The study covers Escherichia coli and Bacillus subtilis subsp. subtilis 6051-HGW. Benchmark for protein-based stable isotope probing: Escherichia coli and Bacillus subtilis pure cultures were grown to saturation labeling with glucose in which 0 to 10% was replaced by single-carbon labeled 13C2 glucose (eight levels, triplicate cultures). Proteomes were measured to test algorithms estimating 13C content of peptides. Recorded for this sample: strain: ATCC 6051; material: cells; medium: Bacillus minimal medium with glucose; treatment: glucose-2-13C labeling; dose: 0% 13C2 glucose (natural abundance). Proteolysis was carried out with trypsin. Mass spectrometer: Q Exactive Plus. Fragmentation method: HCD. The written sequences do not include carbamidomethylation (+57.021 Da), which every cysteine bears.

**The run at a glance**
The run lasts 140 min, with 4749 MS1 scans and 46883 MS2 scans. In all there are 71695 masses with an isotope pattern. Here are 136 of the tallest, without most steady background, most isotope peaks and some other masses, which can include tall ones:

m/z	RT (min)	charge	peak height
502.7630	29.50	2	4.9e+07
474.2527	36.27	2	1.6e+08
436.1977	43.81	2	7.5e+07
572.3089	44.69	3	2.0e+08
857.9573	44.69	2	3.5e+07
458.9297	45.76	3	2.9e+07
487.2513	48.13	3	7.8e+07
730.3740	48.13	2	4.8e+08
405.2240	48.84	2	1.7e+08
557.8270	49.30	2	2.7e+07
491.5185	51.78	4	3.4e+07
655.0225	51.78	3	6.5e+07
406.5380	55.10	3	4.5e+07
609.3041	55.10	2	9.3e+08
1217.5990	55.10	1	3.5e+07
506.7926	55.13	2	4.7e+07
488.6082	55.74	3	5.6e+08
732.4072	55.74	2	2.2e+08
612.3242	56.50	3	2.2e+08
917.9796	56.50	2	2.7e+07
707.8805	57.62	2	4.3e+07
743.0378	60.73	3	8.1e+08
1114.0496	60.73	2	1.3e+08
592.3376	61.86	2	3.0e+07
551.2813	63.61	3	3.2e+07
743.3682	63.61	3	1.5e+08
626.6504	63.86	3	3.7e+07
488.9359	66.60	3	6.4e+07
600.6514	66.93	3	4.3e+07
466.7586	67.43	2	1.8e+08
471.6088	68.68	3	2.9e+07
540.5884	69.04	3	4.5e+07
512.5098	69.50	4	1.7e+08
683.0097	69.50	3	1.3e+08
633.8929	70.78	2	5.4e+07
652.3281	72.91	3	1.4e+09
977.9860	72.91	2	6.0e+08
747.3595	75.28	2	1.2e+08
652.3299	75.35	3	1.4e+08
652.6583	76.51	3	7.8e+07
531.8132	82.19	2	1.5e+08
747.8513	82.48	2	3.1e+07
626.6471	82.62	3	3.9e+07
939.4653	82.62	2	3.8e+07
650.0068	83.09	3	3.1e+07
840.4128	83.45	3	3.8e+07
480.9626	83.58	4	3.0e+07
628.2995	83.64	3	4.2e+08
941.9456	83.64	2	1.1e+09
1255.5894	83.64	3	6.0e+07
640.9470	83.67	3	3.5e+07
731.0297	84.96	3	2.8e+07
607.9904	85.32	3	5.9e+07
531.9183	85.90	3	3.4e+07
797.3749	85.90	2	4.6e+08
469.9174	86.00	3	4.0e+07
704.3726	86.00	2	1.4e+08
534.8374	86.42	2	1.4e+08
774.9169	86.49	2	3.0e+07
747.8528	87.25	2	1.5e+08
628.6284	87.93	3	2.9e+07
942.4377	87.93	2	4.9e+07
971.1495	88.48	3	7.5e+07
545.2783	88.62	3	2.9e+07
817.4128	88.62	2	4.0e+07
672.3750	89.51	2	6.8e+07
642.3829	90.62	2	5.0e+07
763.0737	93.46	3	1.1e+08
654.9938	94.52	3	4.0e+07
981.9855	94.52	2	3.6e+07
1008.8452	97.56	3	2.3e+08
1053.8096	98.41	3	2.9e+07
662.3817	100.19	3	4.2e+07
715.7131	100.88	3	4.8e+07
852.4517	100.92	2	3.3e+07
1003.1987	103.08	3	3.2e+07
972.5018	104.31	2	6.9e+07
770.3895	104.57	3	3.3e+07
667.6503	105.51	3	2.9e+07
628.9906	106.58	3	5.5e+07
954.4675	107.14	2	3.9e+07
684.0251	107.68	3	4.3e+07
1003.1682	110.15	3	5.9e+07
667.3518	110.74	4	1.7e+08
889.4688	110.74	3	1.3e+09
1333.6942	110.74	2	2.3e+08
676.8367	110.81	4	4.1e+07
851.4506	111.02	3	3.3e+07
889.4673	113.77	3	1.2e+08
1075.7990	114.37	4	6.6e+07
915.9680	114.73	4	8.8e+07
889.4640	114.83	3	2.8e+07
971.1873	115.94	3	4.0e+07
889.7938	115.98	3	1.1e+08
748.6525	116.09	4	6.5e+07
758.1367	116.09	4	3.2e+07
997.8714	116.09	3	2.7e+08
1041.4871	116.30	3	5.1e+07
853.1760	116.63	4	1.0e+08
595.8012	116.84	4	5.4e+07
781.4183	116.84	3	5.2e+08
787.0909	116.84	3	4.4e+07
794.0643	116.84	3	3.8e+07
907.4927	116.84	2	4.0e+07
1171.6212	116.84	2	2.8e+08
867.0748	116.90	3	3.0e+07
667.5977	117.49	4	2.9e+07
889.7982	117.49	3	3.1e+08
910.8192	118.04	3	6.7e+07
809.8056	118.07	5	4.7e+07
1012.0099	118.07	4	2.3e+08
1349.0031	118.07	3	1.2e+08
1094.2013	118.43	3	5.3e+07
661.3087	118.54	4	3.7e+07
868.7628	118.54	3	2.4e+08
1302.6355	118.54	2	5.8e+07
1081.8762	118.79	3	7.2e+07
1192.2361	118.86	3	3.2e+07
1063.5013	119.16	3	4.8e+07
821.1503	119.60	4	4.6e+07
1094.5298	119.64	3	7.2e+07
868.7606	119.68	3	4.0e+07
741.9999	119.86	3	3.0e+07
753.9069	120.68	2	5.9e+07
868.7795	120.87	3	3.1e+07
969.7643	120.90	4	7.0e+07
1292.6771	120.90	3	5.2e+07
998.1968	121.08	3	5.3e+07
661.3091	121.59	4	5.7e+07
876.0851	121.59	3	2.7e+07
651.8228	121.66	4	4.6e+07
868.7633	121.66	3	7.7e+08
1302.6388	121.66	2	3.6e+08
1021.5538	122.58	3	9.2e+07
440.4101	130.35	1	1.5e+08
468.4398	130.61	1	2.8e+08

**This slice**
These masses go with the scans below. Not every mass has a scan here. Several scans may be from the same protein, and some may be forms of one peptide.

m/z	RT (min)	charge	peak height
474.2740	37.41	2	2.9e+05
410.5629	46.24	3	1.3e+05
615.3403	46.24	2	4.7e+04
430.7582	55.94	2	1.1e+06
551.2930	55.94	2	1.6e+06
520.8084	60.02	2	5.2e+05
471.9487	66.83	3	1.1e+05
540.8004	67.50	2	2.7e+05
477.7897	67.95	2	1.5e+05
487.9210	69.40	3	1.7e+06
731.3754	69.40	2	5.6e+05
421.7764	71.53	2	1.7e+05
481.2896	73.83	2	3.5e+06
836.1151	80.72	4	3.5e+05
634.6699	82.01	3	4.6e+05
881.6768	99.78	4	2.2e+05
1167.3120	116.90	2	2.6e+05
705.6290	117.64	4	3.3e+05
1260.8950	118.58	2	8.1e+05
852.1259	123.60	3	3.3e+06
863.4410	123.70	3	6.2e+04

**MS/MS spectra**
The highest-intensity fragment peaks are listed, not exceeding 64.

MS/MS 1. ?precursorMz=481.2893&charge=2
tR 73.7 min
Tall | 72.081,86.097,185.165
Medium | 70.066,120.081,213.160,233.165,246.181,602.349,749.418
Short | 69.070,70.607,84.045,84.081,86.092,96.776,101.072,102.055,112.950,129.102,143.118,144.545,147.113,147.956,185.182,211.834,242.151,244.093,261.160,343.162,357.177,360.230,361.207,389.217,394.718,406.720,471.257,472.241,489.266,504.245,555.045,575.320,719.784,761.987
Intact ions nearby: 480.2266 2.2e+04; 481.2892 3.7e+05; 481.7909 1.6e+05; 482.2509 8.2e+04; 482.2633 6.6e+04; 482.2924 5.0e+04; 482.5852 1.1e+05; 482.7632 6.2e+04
Interpreted peaks:
147.11,y1
246.18,y2
361.21,y3
489.27,y4
602.35,y5
749.42,y6
213.16,b2
360.23,b3
129.10,y1-H2O
471.26,y4-H2O
472.24,y4-NH3
185.17,a2
233.17,int. IF-CO
242.15,int. LQ
244.09,int. QD
261.16,int. IF
343.16,int. QDV
357.18,int. LQD
389.22,int. FLQ
504.25,int. FLQD
72.08,immonium V
84.05,immonium Q-NH3
84.08,immonium K-NH3
86.10,immonium L/I
101.07,immonium Q
120.08,immonium F
Plausible peptides:
#1 VIFLQDVK [99%]

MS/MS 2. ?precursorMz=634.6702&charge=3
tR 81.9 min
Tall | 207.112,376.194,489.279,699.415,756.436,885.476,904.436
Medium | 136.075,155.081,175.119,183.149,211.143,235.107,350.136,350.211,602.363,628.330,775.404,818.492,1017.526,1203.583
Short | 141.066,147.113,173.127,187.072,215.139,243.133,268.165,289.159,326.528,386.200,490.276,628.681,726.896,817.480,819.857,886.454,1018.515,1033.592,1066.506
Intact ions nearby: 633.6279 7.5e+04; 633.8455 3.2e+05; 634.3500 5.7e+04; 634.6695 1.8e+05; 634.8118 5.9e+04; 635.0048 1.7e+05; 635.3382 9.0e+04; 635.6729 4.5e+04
Interpreted peaks:
175.12,y1
289.16,y2
376.19,y3
489.28,y4
602.36,y5
699.42,y6
350.21,y6 2+
756.44,y7
885.48,y8
386.20,b3
628.33,b5
775.40,b6
904.44,b7
1017.53,b8
1203.58,b10
155.08,int. GP
183.15,int. PI-CO
187.07,int. EG
211.14,int. PI
215.14,int. EL-CO
243.13,int. EL
268.17,int. GPI
Plausible peptides:
#1 KQELEFELEGPIISNR [99%]

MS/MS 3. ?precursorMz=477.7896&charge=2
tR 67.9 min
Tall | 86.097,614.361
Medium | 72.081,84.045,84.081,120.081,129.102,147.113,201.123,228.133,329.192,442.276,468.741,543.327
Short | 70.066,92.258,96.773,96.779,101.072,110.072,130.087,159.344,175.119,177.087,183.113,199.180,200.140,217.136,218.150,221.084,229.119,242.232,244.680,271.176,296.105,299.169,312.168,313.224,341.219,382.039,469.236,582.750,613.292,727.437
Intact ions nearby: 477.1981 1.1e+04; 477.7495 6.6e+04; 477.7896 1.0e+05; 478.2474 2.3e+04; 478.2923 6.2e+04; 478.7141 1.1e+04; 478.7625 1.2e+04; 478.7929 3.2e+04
Interpreted peaks:
175.12,y1
329.19,y3
442.28,y4
543.33,y5
614.36,y6
727.44,y7
228.13,b3
341.22,b4
312.17,y3-NH3
299.17,y6-NH3 2+
200.14,a3
313.22,a4
70.07,immonium P
86.10,immonium L/I
Plausible peptides:
#1 GGLIATLPGR [99%]

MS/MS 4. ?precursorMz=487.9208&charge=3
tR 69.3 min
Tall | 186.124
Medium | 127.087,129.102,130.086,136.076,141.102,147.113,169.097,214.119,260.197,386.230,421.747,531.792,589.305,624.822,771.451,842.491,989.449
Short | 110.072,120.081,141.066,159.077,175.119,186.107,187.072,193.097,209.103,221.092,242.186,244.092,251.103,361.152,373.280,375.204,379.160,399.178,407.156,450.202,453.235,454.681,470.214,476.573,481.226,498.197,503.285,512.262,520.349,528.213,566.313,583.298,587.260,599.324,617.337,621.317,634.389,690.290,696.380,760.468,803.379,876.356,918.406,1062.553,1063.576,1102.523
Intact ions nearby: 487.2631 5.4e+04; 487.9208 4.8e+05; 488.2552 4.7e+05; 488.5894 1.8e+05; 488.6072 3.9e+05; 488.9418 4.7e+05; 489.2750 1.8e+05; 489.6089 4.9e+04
Interpreted peaks:
147.11,y1
260.20,y2
373.28,y3
520.35,y4
634.39,y5
771.45,y6
386.23,y6 2+
842.49,y7
421.75,y7 2+
503.29,y8 2+
531.79,y9 2+
589.31,y10 2+
624.82,y11 2+
214.12,b2
129.10,y1-H2O
130.09,y1-NH3
242.19,y2-H2O
186.12,a2
159.08,int. AD-CO
187.07,int. AD
193.10,int. GY-CO
209.10,int. AH
221.09,int. GY
244.09,int. ADG
375.20,int. NFL
399.18,int. HNF
407.16,int. ADGY
470.21,int. AHNF
512.26,int. HNFL
110.07,immonium H
120.08,immonium F
136.08,immonium Y
Plausible peptides:
#1 NVADGYAHNFLIK [99%]

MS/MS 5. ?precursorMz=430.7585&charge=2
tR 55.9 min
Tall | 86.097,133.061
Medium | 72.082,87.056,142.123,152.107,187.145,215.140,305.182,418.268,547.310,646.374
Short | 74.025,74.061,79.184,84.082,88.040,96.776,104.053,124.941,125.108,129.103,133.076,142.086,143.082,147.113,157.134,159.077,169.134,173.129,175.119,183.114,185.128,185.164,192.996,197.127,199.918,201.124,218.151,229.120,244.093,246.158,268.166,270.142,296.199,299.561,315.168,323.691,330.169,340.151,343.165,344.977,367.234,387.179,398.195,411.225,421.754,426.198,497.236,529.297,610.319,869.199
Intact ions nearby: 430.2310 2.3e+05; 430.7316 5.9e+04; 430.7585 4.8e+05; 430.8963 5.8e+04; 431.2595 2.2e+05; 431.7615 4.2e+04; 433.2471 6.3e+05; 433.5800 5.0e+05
Interpreted peaks:
147.11,y1
218.15,y2
305.18,y3
418.27,y4
547.31,y5
646.37,y6
323.69,y6 2+
215.14,b2
129.10,y1-H2O
201.12,y2-NH3
529.30,y5-H2O
197.13,b2-H2O
296.20,b3-H2O
187.15,a2
421.75,prec-H2O 2+
159.08,int. SA
229.12,int. VE
330.17,int. TVE
72.08,immonium V
74.06,immonium T
84.08,immonium K-NH3
86.10,immonium L/I
Plausible peptides:
#1 LTVELSAK [99%]

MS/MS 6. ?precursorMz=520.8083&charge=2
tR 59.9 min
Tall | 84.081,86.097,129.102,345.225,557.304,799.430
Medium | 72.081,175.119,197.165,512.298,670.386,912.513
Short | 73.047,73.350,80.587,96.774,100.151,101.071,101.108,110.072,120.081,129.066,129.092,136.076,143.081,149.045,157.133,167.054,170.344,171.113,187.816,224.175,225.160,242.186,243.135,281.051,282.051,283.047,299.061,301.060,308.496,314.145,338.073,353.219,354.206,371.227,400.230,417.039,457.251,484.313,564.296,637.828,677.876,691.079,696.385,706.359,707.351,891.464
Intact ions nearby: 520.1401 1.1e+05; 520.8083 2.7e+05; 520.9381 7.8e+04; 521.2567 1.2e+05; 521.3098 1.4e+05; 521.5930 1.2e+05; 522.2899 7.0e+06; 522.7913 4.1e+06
Interpreted peaks:
175.12,y1
345.23,y3
557.30,y5
670.39,y6
799.43,y7
912.51,y8
242.19,b2
371.23,b3
484.31,b4
696.39,b6
224.18,b2-H2O
225.16,b2-NH3
353.22,b3-H2O
354.21,b3-NH3
101.11,a1
512.30,prec-NH3 2+
171.11,int. GI
243.14,int. LE
84.08,immonium K-NH3
86.10,immonium L/I
Plausible peptides:
#1 KLELPDGIR [99%]

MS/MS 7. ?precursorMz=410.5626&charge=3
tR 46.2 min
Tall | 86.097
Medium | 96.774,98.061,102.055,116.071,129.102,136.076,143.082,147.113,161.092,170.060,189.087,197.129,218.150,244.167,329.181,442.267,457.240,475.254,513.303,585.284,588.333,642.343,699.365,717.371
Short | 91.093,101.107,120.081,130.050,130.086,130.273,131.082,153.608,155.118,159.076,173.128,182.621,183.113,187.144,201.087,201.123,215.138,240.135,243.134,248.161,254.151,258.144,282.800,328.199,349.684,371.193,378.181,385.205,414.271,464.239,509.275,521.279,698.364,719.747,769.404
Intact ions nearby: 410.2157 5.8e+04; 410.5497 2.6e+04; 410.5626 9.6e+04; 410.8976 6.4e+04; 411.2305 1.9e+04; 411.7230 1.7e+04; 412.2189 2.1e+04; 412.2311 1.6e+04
Interpreted peaks:
147.11,y1
218.15,y2
475.25,y4
588.33,y5
717.37,y6
258.14,b2
329.18,b3
442.27,b4
513.30,b5
642.34,b6
129.10,y1-H2O
130.09,y1-NH3
201.12,y2-NH3
328.20,y3-H2O
457.24,y4-H2O
699.37,y6-H2O
240.14,b2-H2O
101.11,a1
414.27,a4
201.09,int. EA
215.14,int. EL-CO
243.13,int. EL
371.19,int. LEQ
385.21,int. EAIA
86.10,immonium L/I
102.06,immonium E
Plausible peptides:
#1 KEAIAELEQAK [99%]

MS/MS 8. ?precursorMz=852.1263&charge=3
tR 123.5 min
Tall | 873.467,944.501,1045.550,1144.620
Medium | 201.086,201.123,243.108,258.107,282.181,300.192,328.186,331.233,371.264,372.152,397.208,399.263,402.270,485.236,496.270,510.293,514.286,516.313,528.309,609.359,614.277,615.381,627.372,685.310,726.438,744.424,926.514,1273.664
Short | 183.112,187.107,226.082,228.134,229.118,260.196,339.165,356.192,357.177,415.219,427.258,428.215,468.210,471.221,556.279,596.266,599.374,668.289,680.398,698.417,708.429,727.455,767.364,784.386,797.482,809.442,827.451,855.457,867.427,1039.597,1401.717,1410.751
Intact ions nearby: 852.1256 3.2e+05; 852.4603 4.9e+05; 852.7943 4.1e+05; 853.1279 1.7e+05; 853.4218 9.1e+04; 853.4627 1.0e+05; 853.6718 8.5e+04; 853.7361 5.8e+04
Interpreted peaks: no assignments
Plausible peptides: unassigned

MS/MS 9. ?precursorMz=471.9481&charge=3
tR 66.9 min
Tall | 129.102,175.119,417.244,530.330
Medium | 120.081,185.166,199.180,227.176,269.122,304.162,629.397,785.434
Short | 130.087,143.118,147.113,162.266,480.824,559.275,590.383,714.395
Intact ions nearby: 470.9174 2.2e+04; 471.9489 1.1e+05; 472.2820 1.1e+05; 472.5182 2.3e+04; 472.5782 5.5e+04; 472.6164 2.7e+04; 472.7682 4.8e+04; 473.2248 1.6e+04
Interpreted peaks:
175.12,y1
304.16,y2
417.24,y3
530.33,y4
629.40,y5
227.18,b2
714.40,b6
785.43,b7
199.18,a2
Plausible peptides:
#1 LLKETEAVILER [99%]

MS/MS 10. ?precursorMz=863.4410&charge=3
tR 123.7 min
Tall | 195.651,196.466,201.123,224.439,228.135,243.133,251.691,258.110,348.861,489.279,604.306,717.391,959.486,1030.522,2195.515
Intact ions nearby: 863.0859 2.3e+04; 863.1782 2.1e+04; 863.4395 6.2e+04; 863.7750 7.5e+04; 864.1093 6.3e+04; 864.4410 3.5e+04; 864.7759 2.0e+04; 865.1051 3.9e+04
Interpreted peaks:
489.28,y4
604.31,y5
717.39,y6
959.49,y8
1030.52,y9
258.11,b3
228.14,int. NI
Plausible peptides:
#1 AEGLDIPNEVMLYIANQIDSNIR [90%]

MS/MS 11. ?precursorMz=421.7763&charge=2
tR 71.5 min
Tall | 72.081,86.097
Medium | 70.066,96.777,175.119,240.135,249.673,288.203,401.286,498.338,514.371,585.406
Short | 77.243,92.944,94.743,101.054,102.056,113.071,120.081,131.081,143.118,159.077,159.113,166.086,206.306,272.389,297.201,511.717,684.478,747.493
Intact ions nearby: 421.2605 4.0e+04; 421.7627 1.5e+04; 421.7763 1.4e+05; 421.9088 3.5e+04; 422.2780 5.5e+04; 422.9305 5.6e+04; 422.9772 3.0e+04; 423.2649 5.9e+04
Interpreted peaks:
175.12,y1
288.20,y2
401.29,y3
514.37,y4
585.41,y5
684.48,y6
159.08,b2
240.14,b3-H2O
131.08,a2
72.08,immonium V
86.10,immonium L/I
Plausible peptides:
#1 ASVALLLR [99%]

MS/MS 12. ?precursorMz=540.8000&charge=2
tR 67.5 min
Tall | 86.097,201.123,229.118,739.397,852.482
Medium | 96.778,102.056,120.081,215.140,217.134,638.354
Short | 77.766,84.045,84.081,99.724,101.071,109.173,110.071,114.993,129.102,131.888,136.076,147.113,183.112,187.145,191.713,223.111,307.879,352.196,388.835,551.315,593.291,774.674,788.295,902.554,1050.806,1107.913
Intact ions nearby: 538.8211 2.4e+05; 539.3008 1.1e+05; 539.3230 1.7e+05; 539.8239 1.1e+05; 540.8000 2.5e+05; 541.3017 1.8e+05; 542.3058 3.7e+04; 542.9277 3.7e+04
Interpreted peaks:
147.11,y1
551.32,y5
638.35,y6
739.40,y7
852.48,y8
229.12,b2
129.10,y1-H2O
201.12,a2
187.15,int. IT-CO
215.14,int. IT
84.05,immonium E-H2O
84.08,immonium K-NH3
86.10,immonium L/I
102.06,immonium E
120.08,immonium F
Plausible peptides:
#1 VEITSSGFIK [99%]

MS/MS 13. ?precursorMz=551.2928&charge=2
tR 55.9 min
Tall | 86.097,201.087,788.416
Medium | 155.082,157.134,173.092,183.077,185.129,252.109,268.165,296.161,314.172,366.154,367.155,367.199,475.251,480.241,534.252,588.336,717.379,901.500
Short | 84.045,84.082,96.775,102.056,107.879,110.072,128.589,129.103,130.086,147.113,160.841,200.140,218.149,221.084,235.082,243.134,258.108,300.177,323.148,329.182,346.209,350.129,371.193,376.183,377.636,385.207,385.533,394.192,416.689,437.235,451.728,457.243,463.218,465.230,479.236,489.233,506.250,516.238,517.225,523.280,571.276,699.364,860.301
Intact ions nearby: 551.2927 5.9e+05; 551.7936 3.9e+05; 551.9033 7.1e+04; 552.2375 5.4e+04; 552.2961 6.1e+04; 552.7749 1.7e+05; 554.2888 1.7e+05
Relative to scan 7, the neutral mass is about 128.09 Da lighter. The peaks in common include that scan's y1, y2, y4, y5 and y6. Moved by the same mass: scan 7's b3 to 201.09 (b2 here), b4 to 314.17 (b3 here), b5 to 385.21 (b4 here).
Interpreted peaks:
147.11,y1
218.15,y2
346.21,y3
475.25,y4
588.34,y5
717.38,y6
788.42,y7
901.50,y8
201.09,b2
314.17,b3
385.21,b4
129.10,y1-H2O
130.09,y1-NH3
200.14,y2-H2O
329.18,y3-NH3
457.24,y4-H2O
699.36,y6-H2O
183.08,b2-H2O
296.16,b3-H2O
367.20,b4-H2O
102.06,a1
173.09,a2
157.13,int. AI-CO
185.13,int. AI
243.13,int. EL
258.11,int. EQ
371.19,int. LEQ
84.05,immonium E-H2O
84.08,immonium K-NH3
86.10,immonium L/I
Plausible peptides:
#1 EAIAELEQAK [99%]

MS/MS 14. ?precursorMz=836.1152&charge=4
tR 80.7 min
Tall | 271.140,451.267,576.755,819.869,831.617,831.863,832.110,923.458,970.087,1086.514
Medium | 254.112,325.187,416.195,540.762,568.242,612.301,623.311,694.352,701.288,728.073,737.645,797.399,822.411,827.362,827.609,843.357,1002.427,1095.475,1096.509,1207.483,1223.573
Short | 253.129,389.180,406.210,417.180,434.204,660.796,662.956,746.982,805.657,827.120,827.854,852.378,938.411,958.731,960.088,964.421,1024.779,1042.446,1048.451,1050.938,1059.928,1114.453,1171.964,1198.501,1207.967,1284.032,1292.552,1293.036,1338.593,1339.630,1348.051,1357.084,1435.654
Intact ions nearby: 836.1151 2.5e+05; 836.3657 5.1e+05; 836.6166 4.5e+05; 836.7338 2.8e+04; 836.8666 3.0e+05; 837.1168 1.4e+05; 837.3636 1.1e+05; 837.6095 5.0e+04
Interpreted peaks: no assignments
Plausible peptides: unidentified

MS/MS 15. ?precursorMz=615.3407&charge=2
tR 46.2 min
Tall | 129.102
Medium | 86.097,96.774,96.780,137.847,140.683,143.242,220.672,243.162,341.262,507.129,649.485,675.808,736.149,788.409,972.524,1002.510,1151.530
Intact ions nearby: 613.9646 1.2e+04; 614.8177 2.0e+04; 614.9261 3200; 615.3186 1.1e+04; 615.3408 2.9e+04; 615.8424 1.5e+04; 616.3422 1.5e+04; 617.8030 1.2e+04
Interpreted peaks:
788.41,y7
972.52,y9
129.10,y1-H2O
86.10,immonium L/I
Plausible peptides:
#1 KEAIAELEQAK [60%]
#2 other [40%]

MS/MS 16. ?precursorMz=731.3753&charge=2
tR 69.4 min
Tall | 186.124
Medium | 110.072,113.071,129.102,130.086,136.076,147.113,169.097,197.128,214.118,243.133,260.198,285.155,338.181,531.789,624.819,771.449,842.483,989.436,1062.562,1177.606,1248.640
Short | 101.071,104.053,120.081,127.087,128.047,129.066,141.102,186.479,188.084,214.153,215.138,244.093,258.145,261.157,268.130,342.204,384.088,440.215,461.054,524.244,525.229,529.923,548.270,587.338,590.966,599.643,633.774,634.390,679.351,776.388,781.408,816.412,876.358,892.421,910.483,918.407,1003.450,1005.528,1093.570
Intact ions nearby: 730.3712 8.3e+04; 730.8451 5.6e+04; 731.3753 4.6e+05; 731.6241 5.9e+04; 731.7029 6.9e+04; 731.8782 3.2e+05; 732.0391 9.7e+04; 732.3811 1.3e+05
Same neutral mass as scan 4, in a different charge state and at about the same time. Shared peaks include that scan's b2, y1, y2, y5, y6, y7, y9 2+ and y11 2+.
Interpreted peaks:
147.11,y1
260.20,y2
634.39,y5
771.45,y6
842.48,y7
1062.56,y9
531.79,y9 2+
1177.61,y10
1248.64,y11
624.82,y11 2+
214.12,b2
285.16,b3
129.10,y1-H2O
130.09,y1-NH3
268.13,b3-NH3
186.12,a2
244.09,int. ADG
261.16,int. FL
110.07,immonium H
120.08,immonium F
136.08,immonium Y
Plausible peptides:
#1 NVADGYAHNFLIK [99%]

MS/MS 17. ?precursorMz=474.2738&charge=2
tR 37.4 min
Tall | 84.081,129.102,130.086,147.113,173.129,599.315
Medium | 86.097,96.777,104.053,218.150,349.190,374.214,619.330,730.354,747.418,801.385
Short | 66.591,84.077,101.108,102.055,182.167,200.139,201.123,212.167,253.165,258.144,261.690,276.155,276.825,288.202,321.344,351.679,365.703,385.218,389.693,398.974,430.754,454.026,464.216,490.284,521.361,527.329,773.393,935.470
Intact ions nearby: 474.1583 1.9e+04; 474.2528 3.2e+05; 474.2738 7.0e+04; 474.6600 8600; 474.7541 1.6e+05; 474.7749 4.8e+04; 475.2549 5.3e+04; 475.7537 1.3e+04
Interpreted peaks:
147.11,y1
276.16,y2
490.28,y4
619.33,y5
747.42,y6
374.21,y6 2+
430.75,y7 2+
201.12,b2
129.10,y1-H2O
130.09,y1-NH3
258.14,y2-H2O
365.70,y6-NH3 2+
173.13,a2
84.08,immonium K-NH3
86.10,immonium L/I
101.11,immonium K
102.06,immonium E
Plausible peptides:
#1 SLKETLEK [99%]
Probable co-eluting peptide: IRDVDMAK (2+, m/z 474.25): y2 218.15, y3 349.19, b3 385.22, y4 464.22, b5 599.32, b6 730.35, b7 801.39

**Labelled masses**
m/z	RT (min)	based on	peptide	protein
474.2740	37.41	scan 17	SLKETLEK	rplI
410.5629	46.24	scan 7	KEAIAELEQAK	rplI
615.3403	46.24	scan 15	KEAIAELEQAK (uncertain)	rplI, if the peptide is right
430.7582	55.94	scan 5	LTVELSAK	rplI
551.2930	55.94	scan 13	EAIAELEQAK	rplI
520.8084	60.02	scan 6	KLELPDGIR	rplI
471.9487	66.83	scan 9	LLKETEAVILER	cinA
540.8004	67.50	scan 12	VEITSSGFIK	yhfE
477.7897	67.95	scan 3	GGLIATLPGR	yhfE
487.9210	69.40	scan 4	NVADGYAHNFLIK	rplI
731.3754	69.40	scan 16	NVADGYAHNFLIK	rplI
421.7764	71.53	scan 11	ASVALLLR	yhfE
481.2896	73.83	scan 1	VIFLQDVK	rplI
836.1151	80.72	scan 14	unassigned	-
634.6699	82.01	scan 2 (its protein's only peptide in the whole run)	KQELEFELEGPIISNR	yslB (rests on one peptide)
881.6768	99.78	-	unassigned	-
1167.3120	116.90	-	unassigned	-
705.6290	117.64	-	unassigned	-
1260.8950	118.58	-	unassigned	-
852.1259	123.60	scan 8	unassigned	-
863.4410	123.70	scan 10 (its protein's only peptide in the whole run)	AEGLDIPNEVMLYIANQIDSNIR	dnaA (rests on one peptide)

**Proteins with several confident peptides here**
- Scans 1, 4, 5, 6, 7, 13, 16 and 17: 7 peptides of Large ribosomal subunit protein bL9 (rplI, P37437). These scans cover residues 3-10, 20-32, 56-82 and 114-122 of its 149 residues. Scan 15 may belong here too.
- Scans 3, 11 and 12: 3 peptides of Putative aminopeptidase YhfE (yhfE, O07603). These scans cover residues 48-57, 171-180 and 188-195 of its 346 residues.